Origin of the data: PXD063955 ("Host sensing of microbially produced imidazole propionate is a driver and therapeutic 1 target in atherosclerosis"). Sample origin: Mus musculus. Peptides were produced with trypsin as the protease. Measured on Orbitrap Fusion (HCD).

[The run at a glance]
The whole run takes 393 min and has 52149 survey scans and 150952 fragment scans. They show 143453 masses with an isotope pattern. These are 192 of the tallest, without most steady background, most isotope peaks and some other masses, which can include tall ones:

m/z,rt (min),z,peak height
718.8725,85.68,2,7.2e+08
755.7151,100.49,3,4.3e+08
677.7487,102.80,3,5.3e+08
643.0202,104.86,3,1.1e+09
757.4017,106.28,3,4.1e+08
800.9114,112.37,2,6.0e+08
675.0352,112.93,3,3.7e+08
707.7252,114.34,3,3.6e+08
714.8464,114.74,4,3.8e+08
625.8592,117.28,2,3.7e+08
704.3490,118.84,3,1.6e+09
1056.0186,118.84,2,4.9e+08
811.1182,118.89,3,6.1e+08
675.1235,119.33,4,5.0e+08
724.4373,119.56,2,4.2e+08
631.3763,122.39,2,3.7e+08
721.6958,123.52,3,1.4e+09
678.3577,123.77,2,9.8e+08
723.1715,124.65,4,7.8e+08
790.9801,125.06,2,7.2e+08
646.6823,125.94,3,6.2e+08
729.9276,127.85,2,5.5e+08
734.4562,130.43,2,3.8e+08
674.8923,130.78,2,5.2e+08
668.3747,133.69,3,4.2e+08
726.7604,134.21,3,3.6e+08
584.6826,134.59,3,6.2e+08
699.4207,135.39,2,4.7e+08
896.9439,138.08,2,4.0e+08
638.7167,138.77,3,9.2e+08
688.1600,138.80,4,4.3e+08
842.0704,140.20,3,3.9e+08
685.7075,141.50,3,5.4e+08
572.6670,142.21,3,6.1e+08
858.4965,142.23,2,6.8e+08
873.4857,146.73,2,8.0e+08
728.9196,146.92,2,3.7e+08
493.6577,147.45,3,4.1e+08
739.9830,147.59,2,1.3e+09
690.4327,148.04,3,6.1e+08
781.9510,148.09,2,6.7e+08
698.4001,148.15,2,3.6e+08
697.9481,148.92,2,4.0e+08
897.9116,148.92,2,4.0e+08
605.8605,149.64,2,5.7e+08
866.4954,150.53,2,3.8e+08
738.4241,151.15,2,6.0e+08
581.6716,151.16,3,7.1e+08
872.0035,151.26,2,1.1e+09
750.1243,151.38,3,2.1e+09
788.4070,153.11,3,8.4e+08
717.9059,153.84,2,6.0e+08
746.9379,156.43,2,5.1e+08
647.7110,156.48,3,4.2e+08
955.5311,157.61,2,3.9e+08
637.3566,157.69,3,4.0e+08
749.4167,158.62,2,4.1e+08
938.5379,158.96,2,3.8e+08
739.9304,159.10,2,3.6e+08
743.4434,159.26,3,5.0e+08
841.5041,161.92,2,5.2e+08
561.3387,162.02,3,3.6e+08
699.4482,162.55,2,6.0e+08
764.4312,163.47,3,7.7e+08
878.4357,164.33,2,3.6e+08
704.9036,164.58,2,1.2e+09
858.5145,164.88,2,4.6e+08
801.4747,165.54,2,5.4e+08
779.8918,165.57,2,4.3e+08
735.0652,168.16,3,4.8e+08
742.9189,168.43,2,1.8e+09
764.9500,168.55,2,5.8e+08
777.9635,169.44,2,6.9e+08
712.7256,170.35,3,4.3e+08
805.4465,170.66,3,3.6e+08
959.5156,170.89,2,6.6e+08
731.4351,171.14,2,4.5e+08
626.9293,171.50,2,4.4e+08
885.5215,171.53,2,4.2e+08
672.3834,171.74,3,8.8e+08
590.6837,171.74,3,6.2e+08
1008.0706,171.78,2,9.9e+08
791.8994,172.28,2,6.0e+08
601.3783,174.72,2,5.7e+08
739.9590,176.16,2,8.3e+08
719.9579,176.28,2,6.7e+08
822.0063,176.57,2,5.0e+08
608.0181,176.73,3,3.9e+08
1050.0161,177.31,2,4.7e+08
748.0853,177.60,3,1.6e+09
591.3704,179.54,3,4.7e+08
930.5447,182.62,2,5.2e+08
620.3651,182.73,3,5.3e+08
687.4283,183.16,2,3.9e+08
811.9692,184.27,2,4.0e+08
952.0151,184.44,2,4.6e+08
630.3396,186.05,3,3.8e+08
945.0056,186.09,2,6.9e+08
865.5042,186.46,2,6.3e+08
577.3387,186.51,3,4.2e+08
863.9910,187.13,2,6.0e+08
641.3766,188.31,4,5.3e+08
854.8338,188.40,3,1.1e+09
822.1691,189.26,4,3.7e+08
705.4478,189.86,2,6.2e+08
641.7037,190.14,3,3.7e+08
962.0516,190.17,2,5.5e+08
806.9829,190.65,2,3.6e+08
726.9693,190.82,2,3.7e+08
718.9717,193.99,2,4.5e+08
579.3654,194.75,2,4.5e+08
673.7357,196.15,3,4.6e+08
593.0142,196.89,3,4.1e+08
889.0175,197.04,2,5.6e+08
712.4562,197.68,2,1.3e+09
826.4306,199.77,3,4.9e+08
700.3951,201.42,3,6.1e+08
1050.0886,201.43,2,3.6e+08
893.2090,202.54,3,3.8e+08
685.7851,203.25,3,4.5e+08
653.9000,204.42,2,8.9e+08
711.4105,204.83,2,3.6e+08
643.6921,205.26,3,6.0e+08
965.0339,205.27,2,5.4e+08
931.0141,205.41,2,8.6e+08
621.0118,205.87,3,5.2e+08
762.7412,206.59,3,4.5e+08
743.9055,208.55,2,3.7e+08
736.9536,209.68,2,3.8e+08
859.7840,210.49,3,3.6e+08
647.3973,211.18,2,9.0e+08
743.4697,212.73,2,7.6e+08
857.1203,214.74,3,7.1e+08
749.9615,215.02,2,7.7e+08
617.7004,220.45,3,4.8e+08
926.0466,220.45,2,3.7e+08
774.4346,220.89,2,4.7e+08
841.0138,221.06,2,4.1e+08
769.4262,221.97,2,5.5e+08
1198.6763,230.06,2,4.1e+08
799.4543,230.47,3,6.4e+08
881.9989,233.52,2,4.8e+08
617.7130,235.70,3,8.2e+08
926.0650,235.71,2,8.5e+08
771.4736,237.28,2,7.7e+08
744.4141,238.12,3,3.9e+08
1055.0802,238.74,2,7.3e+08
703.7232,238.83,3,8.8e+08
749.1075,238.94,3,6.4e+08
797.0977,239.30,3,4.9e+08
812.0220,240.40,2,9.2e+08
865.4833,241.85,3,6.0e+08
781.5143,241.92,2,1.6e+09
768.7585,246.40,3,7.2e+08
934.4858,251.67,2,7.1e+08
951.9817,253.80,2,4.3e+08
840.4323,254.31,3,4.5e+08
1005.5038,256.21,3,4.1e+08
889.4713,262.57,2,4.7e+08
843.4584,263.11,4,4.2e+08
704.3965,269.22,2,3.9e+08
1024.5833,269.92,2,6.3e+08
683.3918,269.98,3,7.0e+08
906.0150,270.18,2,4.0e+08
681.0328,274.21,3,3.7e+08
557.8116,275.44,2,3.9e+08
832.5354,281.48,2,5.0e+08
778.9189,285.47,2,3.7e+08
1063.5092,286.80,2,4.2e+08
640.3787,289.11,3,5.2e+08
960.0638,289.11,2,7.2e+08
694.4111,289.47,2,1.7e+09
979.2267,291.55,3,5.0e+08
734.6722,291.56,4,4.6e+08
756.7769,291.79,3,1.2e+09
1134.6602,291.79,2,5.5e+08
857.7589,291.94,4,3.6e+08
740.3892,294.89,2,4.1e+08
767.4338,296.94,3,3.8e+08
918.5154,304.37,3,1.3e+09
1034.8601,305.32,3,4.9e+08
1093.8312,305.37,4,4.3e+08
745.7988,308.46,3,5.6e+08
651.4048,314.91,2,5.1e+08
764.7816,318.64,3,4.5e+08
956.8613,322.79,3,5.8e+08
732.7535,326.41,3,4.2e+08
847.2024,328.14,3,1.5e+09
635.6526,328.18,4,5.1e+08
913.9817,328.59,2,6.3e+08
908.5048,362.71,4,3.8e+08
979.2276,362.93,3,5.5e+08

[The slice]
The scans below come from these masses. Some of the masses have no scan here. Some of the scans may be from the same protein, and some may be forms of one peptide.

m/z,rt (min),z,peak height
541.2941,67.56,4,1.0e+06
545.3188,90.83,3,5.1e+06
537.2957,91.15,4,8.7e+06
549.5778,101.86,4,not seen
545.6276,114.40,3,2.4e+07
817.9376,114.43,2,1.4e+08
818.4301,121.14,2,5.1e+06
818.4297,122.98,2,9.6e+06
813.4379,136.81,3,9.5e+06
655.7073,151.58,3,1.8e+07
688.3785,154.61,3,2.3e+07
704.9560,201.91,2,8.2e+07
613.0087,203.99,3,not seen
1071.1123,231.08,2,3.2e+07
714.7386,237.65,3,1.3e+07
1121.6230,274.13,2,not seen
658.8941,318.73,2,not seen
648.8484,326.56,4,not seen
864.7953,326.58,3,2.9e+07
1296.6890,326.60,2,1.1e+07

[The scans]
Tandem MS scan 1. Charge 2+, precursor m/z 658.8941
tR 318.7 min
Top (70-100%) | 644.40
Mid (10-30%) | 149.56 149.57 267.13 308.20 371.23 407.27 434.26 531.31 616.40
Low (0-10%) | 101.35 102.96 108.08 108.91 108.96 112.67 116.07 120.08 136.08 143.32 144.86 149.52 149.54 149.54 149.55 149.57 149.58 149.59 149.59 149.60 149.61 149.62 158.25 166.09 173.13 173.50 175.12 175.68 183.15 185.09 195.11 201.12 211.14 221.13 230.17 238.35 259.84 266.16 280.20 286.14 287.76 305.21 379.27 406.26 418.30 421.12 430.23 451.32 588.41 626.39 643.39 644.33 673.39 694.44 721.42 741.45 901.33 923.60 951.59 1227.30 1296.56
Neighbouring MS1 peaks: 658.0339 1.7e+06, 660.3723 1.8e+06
Annotation:
166.09  y1 +F
267.13  y2 +T
673.39  y6
434.26  b1 +[+304.2071]-E
531.31  b2 +P
644.40  b3 +L
741.45  b4 +P
951.59  b6 +PI
626.39  b3-H2O
406.26  a1
616.40  a3
923.60  a6
173.13  internal-VT-CO
183.15  internal-PL-CO
195.11  internal-PP
201.12  internal-VT
211.14  internal-PL
308.20  internal-PLP
407.27  internal-PPIV
120.08  F immonium
305.21  intact tag
Sequence: [+304.2071]-EPLPPIVTF (99%)
Protein: Neurogenic locus notch homolog protein 2 (Notch2, O35516)

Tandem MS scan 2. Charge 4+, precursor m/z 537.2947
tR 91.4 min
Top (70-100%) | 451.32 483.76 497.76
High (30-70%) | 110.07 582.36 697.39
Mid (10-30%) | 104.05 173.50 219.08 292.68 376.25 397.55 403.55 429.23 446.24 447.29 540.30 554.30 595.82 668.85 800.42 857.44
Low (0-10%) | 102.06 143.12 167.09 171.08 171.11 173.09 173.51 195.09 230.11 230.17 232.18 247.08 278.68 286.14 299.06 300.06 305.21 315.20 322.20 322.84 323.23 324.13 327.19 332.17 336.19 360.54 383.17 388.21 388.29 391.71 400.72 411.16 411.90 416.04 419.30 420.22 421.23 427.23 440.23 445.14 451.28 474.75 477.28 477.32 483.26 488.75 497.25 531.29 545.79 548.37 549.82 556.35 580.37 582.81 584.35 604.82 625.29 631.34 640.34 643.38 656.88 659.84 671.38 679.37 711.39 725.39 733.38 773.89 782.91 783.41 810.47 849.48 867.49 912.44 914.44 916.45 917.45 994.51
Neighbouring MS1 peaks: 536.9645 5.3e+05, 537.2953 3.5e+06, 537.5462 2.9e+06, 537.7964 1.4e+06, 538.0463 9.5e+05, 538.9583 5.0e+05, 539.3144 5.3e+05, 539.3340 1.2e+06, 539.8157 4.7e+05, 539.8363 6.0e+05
Annotation:
451.32  y1 +K[+304.2071]
582.36  y2 +M
697.39  y3 +D
810.47  y4 +L
867.49  y5 +G
376.25  b1 +[+304.2071]-A
447.29  b2 +A
584.35  b3 +H
292.68  b3 2+
671.38  b4 +S
336.19  b4 2+
800.42  b5 +E
400.72  b5 2+
857.44  b6 +G
429.23  b6 2+
994.51  b7 +H
497.76  b7 2+
332.17  b7 3+
554.30  b8 2+ +I
604.82  b9 2+ +T
403.55  b9 3+
640.34  b10 2+ +A
427.23  b10 3+
668.85  b11 2+ +G
446.24  b11 3+
725.39  b12 2+ +L
782.91  b13 2+ +D
679.37  y3-H2O
849.48  y5-H2O
327.19  b4-H2O 2+
391.71  b5-H2O 2+
420.22  b6-H2O 2+
488.75  b7-H2O 2+
595.82  b9-H2O 2+
631.34  b10-H2O 2+
659.84  b11-H2O 2+
773.89  b13-H2O 2+
419.30  a2
556.35  a3
143.12  internal-GL-CO
167.09  internal-GH-CO
171.11  internal-GL
173.09  internal-TA
195.09  internal-GH
219.08  internal-DM-CO
230.11  internal-TAG
247.08  internal-DM
286.14  internal-GLD
324.13  internal-EGH
411.16  internal-HSEG
102.06  E immonium
104.05  M immonium
110.07  H immonium
305.21  intact tag
783.41  b13 2+ isotope
Sequence: [+304.2071]-AAHSEGHITAGLDMK[+304.2071] (99%)
Protein: T-complex protein 1 subunit beta (Cct2, P80314)

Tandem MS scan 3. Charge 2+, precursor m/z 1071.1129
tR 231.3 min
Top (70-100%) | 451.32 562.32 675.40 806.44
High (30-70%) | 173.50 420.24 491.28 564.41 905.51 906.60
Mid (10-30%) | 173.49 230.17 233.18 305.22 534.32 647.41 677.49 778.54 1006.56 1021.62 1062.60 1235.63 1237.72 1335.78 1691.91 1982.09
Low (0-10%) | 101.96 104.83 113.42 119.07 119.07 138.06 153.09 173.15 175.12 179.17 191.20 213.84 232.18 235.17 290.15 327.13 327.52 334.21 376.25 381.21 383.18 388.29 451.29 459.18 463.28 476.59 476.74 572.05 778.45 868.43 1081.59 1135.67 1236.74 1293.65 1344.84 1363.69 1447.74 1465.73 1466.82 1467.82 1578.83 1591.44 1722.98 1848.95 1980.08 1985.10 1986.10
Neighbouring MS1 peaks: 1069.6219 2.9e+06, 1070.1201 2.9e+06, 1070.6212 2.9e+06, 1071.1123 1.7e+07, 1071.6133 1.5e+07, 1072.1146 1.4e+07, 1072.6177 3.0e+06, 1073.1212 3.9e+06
Annotation:
451.32  y1 +K[+304.2071]
564.41  y2 +L
677.49  y3 +I
778.54  y4 +T
906.60  y6 +GA
1021.62  y7 +D
1135.67  y8 +N
1335.78  y10 +VT
1466.82  y11 +M
420.24  b1 +[+304.2071]-D
491.28  b2 +A
562.32  b3 +A
675.40  b4 +L
806.44  b5 +M
905.51  b6 +V
1006.56  b7 +T
1235.63  b9 +ND
1363.69  b11 +GA
463.28  a2
534.32  a3
647.41  a4
778.45  a5
1062.60  parent-NH3 2+
305.22  intact tag
1467.82  y11 isotope
Sequence: [+304.2071]-DAALMVTNDGATILK[+304.2071] (99%)
Protein: T-complex protein 1 subunit beta (Cct2, P80314)

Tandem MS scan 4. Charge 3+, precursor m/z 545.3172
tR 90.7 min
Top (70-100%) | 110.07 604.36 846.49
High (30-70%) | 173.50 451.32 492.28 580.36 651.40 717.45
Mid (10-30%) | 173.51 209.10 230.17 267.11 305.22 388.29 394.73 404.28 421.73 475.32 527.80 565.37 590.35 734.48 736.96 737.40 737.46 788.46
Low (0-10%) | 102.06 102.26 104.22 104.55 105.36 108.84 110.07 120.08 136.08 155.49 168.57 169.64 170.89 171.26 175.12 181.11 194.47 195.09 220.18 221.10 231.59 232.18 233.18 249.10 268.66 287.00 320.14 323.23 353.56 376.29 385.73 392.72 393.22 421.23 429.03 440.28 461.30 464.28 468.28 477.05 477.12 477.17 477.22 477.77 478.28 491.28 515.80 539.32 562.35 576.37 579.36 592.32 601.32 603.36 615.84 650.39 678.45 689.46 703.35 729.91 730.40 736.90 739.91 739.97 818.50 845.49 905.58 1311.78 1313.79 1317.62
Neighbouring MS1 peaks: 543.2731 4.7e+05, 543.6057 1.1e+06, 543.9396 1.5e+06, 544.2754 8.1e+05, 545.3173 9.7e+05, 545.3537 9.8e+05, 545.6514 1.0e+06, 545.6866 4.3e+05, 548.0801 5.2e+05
Annotation:
451.32  y1 +K[+304.2071]
580.36  y2 +E
651.40  y3 +A
788.46  y4 +H
394.73  y4 2+
515.80  y6 2+ +IE
615.84  y8 2+ +AE
404.28  b1 +[+304.2071]-V
475.32  b2 +A
604.36  b3 +E
717.45  b4 +I
846.49  b5 +E
492.28  b6 2+ +H
527.80  b7 2+ +A
592.32  b8 2+ +E
562.35  y2-H2O
385.73  y4-H2O 2+
376.29  a1
576.37  a3
689.46  a4
818.50  a5
539.32  parent-H2O 3+
181.11  internal-HA-CO
209.10  internal-HA
249.10  internal-EH-H2O
267.11  internal-EH
102.06  E immonium
110.07  H immonium
305.22  intact tag
Sequence: [+304.2071]-VAEIEHAEK[+304.2071] (99%)
Protein: T-complex protein 1 subunit beta (Cct2, P80314)

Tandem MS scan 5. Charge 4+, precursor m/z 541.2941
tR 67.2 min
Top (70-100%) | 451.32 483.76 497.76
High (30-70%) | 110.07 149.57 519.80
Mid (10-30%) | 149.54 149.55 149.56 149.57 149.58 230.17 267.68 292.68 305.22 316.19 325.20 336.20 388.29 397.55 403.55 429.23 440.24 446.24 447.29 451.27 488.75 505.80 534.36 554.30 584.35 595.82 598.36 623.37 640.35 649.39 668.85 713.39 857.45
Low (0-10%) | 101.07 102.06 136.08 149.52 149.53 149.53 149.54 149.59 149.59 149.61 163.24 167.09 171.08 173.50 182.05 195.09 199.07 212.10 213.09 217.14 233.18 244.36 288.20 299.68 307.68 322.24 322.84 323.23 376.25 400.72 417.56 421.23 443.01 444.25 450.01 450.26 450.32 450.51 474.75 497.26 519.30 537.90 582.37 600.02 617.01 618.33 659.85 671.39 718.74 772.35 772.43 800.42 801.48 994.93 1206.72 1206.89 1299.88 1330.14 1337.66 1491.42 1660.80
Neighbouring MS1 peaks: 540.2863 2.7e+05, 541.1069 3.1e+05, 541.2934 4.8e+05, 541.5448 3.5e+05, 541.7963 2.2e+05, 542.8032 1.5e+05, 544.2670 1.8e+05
Compared with scan 2, the neutral mass is about 16.00 Da heavier. Shared peaks include scan 2's b6 2+, b7 2+, b8 2+, b9 3+, b10 2+, b11 2+, b11 3+ and y1. Moved by the same mass: scan 2's y2 to 598.36, y3 to 713.39.
Annotation:
451.32  y1 +K[+304.2071]
598.36  y2 +M[+15.9949]
299.68  y2 2+
713.39  y3 +D
376.25  b1 +[+304.2071]-A
447.29  b2 +A
584.35  b3 +H
292.68  b3 2+
671.39  b4 +S
336.20  b4 2+
800.42  b5 +E
400.72  b5 2+
857.45  b6 +G
429.23  b6 2+
497.76  b7 2+ +H
554.30  b8 2+ +I
403.55  b9 3+ +T
640.35  b10 2+ +A
668.85  b11 2+ +G
446.24  b11 3+
534.36  y2-CH4SO
267.68  y2-CH4SO 2+
649.39  y3-CH4SO
488.75  b7-H2O 2+
595.82  b9-H2O 2+
659.85  b11-H2O 2+
772.43  a5
102.06  E immonium
110.07  H immonium
305.22  intact tag
Sequence: [+304.2071]-AAHSEGHITAGLDM[+15.9949]K[+304.2071] (99%)
Protein: T-complex protein 1 subunit beta (Cct2, P80314)

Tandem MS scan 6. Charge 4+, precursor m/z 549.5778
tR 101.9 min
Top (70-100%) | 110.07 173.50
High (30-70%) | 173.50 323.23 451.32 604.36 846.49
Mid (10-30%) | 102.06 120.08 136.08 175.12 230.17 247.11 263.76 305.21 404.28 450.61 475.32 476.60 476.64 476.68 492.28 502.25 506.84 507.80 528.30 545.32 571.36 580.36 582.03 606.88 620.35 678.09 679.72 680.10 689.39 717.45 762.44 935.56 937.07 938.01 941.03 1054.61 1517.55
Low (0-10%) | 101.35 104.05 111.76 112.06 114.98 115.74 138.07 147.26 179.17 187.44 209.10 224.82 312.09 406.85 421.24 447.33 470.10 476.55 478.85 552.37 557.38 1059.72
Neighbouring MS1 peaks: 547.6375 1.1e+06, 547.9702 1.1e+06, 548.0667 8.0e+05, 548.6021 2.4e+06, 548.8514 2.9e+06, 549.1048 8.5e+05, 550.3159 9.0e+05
Compared with scan 4, the neutral mass is about 561.35 Da heavier. The peaks in common include scan 4's b1, b2, b3, b4, b5, b6 2+, y1 and y2.
Annotation:
451.32  y1 +K[+304.2071]
580.36  y2 +E
506.84  y3 2+ +K[+304.2071]
571.36  y4 2+ +E
606.88  y5 2+ +A
450.61  y6 3+ +H
404.28  b1 +[+304.2071]-V
475.32  b2 +A
604.36  b3 +E
717.45  b4 +I
846.49  b5 +E
492.28  b6 2+ +H
447.33  a2
545.32  parent-NH3 4+
762.44  internal-AEK[+304.2071]E
102.06  E immonium
110.07  H immonium
305.21  intact tag
Sequence: [+304.2071]-VAEIEHAEK[+304.2071]EK[+304.2071] (99%)
Protein: T-complex protein 1 subunit beta (Cct2, P80314)

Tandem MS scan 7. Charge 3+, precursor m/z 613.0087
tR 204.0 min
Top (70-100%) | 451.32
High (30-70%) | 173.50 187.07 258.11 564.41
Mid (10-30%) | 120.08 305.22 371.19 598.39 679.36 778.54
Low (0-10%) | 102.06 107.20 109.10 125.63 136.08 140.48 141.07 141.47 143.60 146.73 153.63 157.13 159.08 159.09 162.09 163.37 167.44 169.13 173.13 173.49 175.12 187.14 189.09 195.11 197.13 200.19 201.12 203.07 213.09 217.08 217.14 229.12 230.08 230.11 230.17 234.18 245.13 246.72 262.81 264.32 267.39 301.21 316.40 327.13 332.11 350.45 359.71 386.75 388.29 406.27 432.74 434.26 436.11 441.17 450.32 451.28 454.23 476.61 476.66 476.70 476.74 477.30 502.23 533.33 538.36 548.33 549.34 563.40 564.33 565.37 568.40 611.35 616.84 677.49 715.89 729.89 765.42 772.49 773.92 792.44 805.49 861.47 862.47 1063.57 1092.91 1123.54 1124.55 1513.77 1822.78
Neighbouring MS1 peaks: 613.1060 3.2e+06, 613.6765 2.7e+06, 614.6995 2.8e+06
Compared with scan 3, this peptide measures about 304.21 Da lighter. The peaks in common include that scan's y1, y2, y3 and y4. Moved by the same mass: that scan's b2 to 187.07, b3 to 258.11, b4 to 371.19, b5 to 502.23.
Annotation:
451.32  y1 +K[+304.2071]
564.41  y2 +L
677.49  y3 +I
778.54  y4 +T
187.07  b2 +DA
258.11  b3 +A
371.19  b4 +L
502.23  b5 +M
159.08  a2
230.11  a3
173.13  internal-VT-CO
201.12  internal-VT
217.14  internal-LM-CO
230.08  internal-ND
245.13  internal-LM
305.22  intact tag
Sequence: DAALMVTNDGATILK[+304.2071] (99%)
Protein: T-complex protein 1 subunit beta (Cct2, P80314)

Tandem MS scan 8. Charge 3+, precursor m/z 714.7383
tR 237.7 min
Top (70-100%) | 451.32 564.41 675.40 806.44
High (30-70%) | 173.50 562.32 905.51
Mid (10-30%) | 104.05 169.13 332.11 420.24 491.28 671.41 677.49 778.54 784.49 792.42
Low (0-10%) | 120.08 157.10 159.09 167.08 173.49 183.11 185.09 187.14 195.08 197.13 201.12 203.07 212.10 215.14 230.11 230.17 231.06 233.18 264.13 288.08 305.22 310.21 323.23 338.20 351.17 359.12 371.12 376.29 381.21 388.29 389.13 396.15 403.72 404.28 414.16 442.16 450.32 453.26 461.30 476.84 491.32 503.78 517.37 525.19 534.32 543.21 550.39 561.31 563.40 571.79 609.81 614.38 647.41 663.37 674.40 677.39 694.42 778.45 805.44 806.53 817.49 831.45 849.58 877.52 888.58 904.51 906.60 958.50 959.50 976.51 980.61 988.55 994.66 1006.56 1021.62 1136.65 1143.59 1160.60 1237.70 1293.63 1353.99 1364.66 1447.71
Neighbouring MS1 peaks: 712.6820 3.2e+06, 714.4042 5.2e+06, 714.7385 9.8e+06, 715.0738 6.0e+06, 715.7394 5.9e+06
Relative to scan 3, this peptide measures about 0.98 Da heavier. Recurring here: scan 3's b6, b7, y1, y2, y3, y4, y6 and y7. Shifted by that mass: that scan's b11 to 1364.66, y8 to 1136.65.
Annotation:
451.32  y1 +K[+304.2071]
564.41  y2 +L
677.49  y3 +I
778.54  y4 +T
849.58  y5 +A
906.60  y6 +G
1021.62  y7 +D
1136.65  y8 +N[+0.9840]
1237.70  y9 +T
420.24  b1 +[+304.2071]-D
491.28  b2 +A
562.32  b3 +A
675.40  b4 +L
806.44  b5 +M
905.51  b6 +V
1006.56  b7 +T
1293.63  b10 +N[+0.9840]DG
1364.66  b11 +A
888.58  y6-H2O
988.55  b7-H2O
1447.71  b12-H2O
534.32  a3
647.41  a4
778.45  a5
877.52  a6
183.11  internal-VT-H2O
187.14  internal-TI-CO
197.13  internal-TI-H2O
201.12  internal-VT
203.07  internal-N[+0.9840]D-CO
212.10  internal-GAT-H2O
215.14  internal-TI
230.11  internal-GAT
231.06  internal-N[+0.9840]D
288.08  internal-N[+0.9840]DG
332.11  internal-TN[+0.9840]D
359.12  internal-N[+0.9840]DGA
389.13  internal-TN[+0.9840]DG
104.05  M immonium
305.22  intact tag
Sequence: [+304.2071]-DAALMVTN[+0.9840]DGATILK[+304.2071] (99%)
Protein: T-complex protein 1 subunit beta (Cct2, P80314)

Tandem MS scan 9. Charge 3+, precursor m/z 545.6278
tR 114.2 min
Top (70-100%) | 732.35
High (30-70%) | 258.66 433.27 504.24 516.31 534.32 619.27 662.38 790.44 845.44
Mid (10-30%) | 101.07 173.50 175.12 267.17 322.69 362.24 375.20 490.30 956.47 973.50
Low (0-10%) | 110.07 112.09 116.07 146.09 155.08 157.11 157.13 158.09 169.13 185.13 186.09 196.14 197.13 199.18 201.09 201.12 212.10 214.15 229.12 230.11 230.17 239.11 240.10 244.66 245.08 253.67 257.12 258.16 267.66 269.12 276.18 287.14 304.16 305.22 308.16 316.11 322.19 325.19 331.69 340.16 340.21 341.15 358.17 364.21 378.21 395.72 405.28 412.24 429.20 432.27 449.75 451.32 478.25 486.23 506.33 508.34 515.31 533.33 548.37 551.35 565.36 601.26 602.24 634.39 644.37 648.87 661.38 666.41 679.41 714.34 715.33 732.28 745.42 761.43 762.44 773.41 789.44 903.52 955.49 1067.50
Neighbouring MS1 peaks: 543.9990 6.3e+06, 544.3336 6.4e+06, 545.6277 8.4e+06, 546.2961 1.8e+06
Annotation:
175.12  y1 +R
304.16  y2 +E
375.20  y3 +A
504.24  y4 +E
619.27  y5 +D
732.35  y6 +L
845.44  y7 +I
973.50  y8 +Q
362.24  b1 +[+304.2071]-G
433.27  b2 +A
534.32  b3 +T
662.38  b4 +Q
790.44  b5 +Q
903.52  b6 +I
157.11  y1-H2O
158.09  y1-NH3
287.14  y2-NH3
358.17  y3-NH3
486.23  y4-H2O
601.26  y5-H2O
602.24  y5-NH3
714.34  y6-H2O
715.33  y6-NH3
955.49  y8-H2O
956.47  y8-NH3
478.25  y8-H2O 2+
516.31  b3-H2O
644.37  b4-H2O
773.41  b5-NH3
405.28  a2
506.33  a3
634.39  a4
762.44  a5
201.09  internal-EA
201.12  internal-LD-CO
212.10  internal-TQ-H2O
229.12  internal-LD
230.11  internal-TQ
245.08  internal-DE
257.12  internal-QQ
316.11  internal-DEA
429.20  internal-LDEA
101.07  Q immonium
112.09  R-NH3 immonium
305.22  intact tag
Sequence: [+304.2071]-GATQQILDEAER (99%)
Protein: T-complex protein 1 subunit beta (Cct2, P80314)

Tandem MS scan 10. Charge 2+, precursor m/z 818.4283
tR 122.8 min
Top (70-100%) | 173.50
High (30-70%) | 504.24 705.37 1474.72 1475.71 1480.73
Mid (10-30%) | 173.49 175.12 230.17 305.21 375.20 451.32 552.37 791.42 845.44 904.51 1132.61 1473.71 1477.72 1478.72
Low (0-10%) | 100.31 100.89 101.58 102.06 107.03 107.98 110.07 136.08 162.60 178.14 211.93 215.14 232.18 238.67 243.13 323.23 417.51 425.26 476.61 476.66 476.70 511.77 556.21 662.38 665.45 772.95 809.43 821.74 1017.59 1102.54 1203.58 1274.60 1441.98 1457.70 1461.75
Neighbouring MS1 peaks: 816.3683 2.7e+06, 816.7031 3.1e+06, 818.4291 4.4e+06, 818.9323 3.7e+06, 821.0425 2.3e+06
Compared with scan 9, this peptide measures about 0.98 Da heavier. Shared peaks include scan 9's b4, y1, y3, y4 and y7. Moved by the same mass: scan 9's b5 to 791.42, b6 to 904.51.
Annotation:
175.12  y1 +R
375.20  y3 +AE
504.24  y4 +E
845.44  y7 +ILD
1102.54  y9 +QQ[+0.9840]
1203.58  y10 +T
662.38  b4
791.42  b5 +Q[+0.9840]
904.51  b6 +I
1017.59  b7 +L
1132.61  b8 +D
1461.75  b11 +EAE
809.43  parent-H2O 2+
102.06  E immonium
305.21  intact tag
Sequence: [+304.2071]-GATQQ[+0.9840]ILDEAER (98%)
Protein: T-complex protein 1 subunit beta (Cct2, P80314)

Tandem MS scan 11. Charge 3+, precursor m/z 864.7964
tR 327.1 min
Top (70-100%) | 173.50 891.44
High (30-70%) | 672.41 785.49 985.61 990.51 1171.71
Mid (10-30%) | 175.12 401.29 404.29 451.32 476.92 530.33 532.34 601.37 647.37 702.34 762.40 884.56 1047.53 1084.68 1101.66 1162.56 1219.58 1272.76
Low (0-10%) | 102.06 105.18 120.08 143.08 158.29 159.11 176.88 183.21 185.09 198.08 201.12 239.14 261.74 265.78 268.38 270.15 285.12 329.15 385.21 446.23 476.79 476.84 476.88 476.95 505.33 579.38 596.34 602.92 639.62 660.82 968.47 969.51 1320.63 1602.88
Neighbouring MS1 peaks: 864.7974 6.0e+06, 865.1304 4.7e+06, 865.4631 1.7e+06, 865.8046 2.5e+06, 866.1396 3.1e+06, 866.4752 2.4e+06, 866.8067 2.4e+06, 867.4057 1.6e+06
Annotation:
175.12  y1 +R
401.29  y3 +LL
530.33  y4 +E
601.37  y5 +A
672.41  y6 +A
785.49  y7 +L
884.56  y8 +V
985.61  y9 +T
1084.68  y10 +V
1171.71  y11 +S
1272.76  y12 +T
1602.88  y16
404.29  b1 +[+304.2071]-V
532.34  b2 +Q
647.37  b3 +D
762.40  b4 +D
891.44  b5 +E
990.51  b6 +V
1047.53  b7 +G
1162.56  b8 +D
1219.58  b9 +G
1320.63  b10 +T
143.08  internal-AA
201.12  internal-VT
329.15  internal-VGDG
385.21  internal-LAAE
102.06  E immonium
Sequence: [+304.2071]-VQDDEVGDGTTSVTVLAAELLR (99%)
Protein: T-complex protein 1 subunit beta (Cct2, P80314)

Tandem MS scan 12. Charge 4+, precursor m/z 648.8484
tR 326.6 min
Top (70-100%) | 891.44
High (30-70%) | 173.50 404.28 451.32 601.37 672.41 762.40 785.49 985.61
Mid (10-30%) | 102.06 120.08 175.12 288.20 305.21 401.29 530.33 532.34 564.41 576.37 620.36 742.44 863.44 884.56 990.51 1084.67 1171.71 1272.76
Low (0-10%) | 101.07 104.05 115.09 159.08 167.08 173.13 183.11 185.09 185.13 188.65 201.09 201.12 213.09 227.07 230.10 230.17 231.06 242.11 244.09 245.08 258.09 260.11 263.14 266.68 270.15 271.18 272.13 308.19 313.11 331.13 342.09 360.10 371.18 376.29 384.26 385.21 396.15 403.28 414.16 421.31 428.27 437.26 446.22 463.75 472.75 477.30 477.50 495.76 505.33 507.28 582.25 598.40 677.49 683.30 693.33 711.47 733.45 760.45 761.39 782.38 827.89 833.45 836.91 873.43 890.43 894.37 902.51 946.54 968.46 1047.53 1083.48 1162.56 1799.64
Same neutral mass as scan 11, in a different charge state. The peaks in common include scan 11's y5, y6, y7, y8, y9, y10, y11 and y12.
Annotation:
175.12  y1 +R
288.20  y2 +L
401.29  y3 +L
530.33  y4 +E
601.37  y5 +A
672.41  y6 +A
785.49  y7 +L
884.56  y8 +V
985.61  y9 +T
1084.67  y10 +V
1171.71  y11 +S
1272.76  y12 +T
404.28  b1 +[+304.2071]-V
532.34  b2 +Q
762.40  b4 +DD
891.44  b5 +E
990.51  b6 +V
1047.53  b7 +G
1162.56  b8 +D
271.18  y2-NH3
384.26  y3-NH3
873.43  b5-H2O
376.29  a1
863.44  a5
159.08  internal-GT
173.13  internal-VT-CO
183.11  internal-VT-H2O
185.13  internal-LA
201.09  internal-AE
201.12  internal-VT
227.07  internal-DE-H2O
231.06  internal-DD
244.09  internal-QD
245.08  internal-DE
272.13  internal-VGD
331.13  internal-GDGT
342.09  internal-DDE-H2O
360.10  internal-DDE
385.21  internal-LAAE
101.07  Q immonium
102.06  E immonium
305.21  intact tag
Sequence: [+304.2071]-VQDDEVGDGTTSVTVLAAELLR (99%)
Protein: T-complex protein 1 subunit beta (Cct2, P80314)

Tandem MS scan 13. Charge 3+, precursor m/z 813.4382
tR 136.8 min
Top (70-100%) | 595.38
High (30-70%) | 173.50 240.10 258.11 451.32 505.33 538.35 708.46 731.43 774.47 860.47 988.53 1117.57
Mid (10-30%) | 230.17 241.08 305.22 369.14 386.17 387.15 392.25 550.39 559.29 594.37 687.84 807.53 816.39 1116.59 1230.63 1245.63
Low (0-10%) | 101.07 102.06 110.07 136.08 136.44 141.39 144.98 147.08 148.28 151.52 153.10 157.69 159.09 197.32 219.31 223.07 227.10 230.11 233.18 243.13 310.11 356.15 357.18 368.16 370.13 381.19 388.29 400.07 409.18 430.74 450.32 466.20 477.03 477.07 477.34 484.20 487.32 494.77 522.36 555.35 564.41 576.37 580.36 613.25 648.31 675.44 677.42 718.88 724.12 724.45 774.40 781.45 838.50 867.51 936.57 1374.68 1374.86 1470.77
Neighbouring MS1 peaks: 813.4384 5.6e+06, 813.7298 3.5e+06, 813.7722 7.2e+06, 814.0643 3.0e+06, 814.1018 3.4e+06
Annotation:
451.32  y1 +K[+304.2071]
538.35  y2 +S
595.38  y3 +G
708.46  y4 +I
807.53  y5 +V
936.57  y6 +E
392.25  b1 +[+304.2071]-S
505.33  b2 +L
731.43  b4 +PE
860.47  b5 +E
988.53  b6 +Q
1117.57  b7 +E
1245.63  b8 +Q
1374.68  b9 +E
487.32  b2-H2O
477.34  a2
227.10  internal-PE
230.11  internal-EQ-CO
240.10  internal-EQ-H2O
258.11  internal-EQ
356.15  internal-PEE
357.18  internal-QEV
368.16  internal-QEQ-H2O
369.14  internal-EEQ-H2O
386.17  internal-QEQ
387.15  internal-EEQ
613.25  internal-PEEQE
101.07  Q immonium
102.06  E immonium
305.22  intact tag
Sequence: [+304.2071]-SLPEEQEQEQEVIGSK[+304.2071] (99%)
Protein: Neurogenic locus notch homolog protein 2 (Notch2, O35516)

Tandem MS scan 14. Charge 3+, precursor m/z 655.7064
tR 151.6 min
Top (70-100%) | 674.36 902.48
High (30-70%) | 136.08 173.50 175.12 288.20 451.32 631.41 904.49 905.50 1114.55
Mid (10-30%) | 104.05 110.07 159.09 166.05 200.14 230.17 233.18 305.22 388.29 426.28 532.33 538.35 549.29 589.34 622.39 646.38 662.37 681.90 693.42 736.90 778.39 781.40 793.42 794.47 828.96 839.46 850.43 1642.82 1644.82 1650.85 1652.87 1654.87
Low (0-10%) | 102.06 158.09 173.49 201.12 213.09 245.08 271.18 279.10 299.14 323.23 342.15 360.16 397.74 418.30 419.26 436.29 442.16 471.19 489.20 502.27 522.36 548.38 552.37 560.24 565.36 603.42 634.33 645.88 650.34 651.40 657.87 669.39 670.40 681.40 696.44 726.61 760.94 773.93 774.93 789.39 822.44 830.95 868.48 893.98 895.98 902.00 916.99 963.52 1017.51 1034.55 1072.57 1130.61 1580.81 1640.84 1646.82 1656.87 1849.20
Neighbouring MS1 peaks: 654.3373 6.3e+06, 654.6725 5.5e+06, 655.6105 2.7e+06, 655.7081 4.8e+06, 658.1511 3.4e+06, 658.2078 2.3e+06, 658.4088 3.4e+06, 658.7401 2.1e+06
Annotation:
175.12  y1 +R
288.20  y2 +L
674.36  y5 +AWE
789.39  y6 +D
902.48  y7 +I
1017.51  y8 +D
1114.55  y9 +P
773.93  y10 2+ +K[+304.2071]
419.26  b1 +[+304.2071]-N
426.28  b2 2+ +K[+304.2071]
532.33  b4 2+ +PD
646.38  b6 2+ +ID
681.90  b7 2+ +A
774.93  b8 2+ +W
839.46  b9 2+ +E
158.09  y1-NH3
271.18  y2-NH3
830.95  b9-NH3 2+
102.06  E immonium
159.09  W immonium
305.22  intact tag
Sequence: [+304.2071]-NK[+304.2071]PDIDAWELR (99%)
Protein: Cytochrome c oxidase subunit 5A, mitochondrial (Cox5a, P12787)

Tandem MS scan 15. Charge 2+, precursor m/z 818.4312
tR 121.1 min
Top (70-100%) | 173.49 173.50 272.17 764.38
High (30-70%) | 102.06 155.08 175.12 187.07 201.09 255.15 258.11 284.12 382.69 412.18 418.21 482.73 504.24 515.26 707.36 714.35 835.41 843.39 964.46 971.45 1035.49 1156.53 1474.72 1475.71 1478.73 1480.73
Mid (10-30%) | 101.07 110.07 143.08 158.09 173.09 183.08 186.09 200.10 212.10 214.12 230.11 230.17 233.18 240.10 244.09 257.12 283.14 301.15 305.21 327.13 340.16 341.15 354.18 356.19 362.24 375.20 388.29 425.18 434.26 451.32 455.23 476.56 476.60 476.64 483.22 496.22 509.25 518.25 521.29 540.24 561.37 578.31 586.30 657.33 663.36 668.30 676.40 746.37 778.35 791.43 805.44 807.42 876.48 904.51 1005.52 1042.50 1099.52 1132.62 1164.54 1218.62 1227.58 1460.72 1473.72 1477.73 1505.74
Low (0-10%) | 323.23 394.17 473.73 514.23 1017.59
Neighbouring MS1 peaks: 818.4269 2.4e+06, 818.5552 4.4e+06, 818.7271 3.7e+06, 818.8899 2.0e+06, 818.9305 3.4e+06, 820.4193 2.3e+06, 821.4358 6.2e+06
The same precursor as scan 10, but 2 min earlier. A modification may sit on another residue here, which would move the fragments between the two sites. Recurring here: that scan's b5, b6, b7, b8, y1, y3 and y4.
Annotation:
175.12  y1 +R
375.20  y3 +AE
504.24  y4 +E
362.24  b1 +[+304.2071]-G
663.36  b4 +ATQ[+0.9840]
791.43  b5 +Q
904.51  b6 +I
1017.59  b7 +L
1132.62  b8 +D
158.09  y1-NH3
101.07  Q immonium
102.06  E immonium
305.21  intact tag
Sequence: [+304.2071]-GATQ[+0.9840]QILDEAER (55%) or something else (45%)
Protein: T-complex protein 1 subunit beta (Cct2, P80314), if the peptide is right

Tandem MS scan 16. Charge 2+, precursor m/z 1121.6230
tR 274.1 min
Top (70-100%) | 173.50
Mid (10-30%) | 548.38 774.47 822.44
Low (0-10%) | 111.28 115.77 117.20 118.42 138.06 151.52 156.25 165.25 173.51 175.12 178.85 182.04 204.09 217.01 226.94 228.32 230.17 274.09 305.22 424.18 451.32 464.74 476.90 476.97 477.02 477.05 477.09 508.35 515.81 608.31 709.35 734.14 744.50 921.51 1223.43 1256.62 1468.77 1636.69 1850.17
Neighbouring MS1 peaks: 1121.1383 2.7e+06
Annotation:
451.32  y1 +K[+304.2071]
548.38  y2 +P
774.47  y4 +PE
608.31  b3 +[+304.2071]-GMN[+0.9840]
709.35  b4 +T
822.44  b5 +L
921.51  b6 +V
1256.62  b9 +GYD
1468.77  b11 +LV
305.22  intact tag
Sequence: [+304.2071]-GMN[+0.9840]TLVGYDLVPEPK[+304.2071] (95%)
Protein: Cytochrome c oxidase subunit 5A, mitochondrial (Cox5a, P12787)

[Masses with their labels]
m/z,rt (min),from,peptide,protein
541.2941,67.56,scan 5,[+304.2071]-AAHSEGHITAGLDM[+15.9949]K[+304.2071],Cct2
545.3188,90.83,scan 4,[+304.2071]-VAEIEHAEK[+304.2071],Cct2
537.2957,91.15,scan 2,[+304.2071]-AAHSEGHITAGLDMK[+304.2071],Cct2
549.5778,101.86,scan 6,[+304.2071]-VAEIEHAEK[+304.2071]EK[+304.2071],Cct2
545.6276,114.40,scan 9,[+304.2071]-GATQQILDEAER,Cct2
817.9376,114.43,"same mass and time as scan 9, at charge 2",[+304.2071]-GATQQILDEAER,Cct2
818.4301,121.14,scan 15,[+304.2071]-GATQ[+0.9840]QILDEAER (uncertain),"Cct2, if the peptide is right"
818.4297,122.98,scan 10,[+304.2071]-GATQQ[+0.9840]ILDEAER,Cct2
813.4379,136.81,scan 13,[+304.2071]-SLPEEQEQEQEVIGSK[+304.2071],Notch2
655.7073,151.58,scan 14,[+304.2071]-NK[+304.2071]PDIDAWELR,Cox5a
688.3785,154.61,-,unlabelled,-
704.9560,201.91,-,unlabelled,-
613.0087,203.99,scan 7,DAALMVTNDGATILK[+304.2071],Cct2
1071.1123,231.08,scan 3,[+304.2071]-DAALMVTNDGATILK[+304.2071],Cct2
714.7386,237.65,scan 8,[+304.2071]-DAALMVTN[+0.9840]DGATILK[+304.2071],Cct2
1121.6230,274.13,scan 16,[+304.2071]-GMN[+0.9840]TLVGYDLVPEPK[+304.2071],Cox5a
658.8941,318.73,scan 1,[+304.2071]-EPLPPIVTF,Notch2
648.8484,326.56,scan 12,[+304.2071]-VQDDEVGDGTTSVTVLAAELLR,Cct2
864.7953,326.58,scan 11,[+304.2071]-VQDDEVGDGTTSVTVLAAELLR,Cct2
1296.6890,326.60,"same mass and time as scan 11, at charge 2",[+304.2071]-VQDDEVGDGTTSVTVLAAELLR,Cct2

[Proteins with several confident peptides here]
- Scans 1 and 13: 2 peptides of Neurogenic locus notch homolog protein 2 (Notch2, O35516). These scans cover residues 1609-1624 and 2301-2309 of its 2473 residues.
- Scans 2, 3, 4, 5, 6, 7, 8, 9, 10, 11 and 12: 6 peptides of T-complex protein 1 subunit beta (Cct2, P80314). These scans cover residues 58-72, 90-111, 264-274, 377-388 and 467-481 of its 535 residues. Scan 15 may belong here too.
- Scans 14 and 16: 2 peptides of Cytochrome c oxidase subunit 5A, mitochondrial (Cox5a, P12787). These scans cover residues 57-67 and 69-83 of its 146 residues.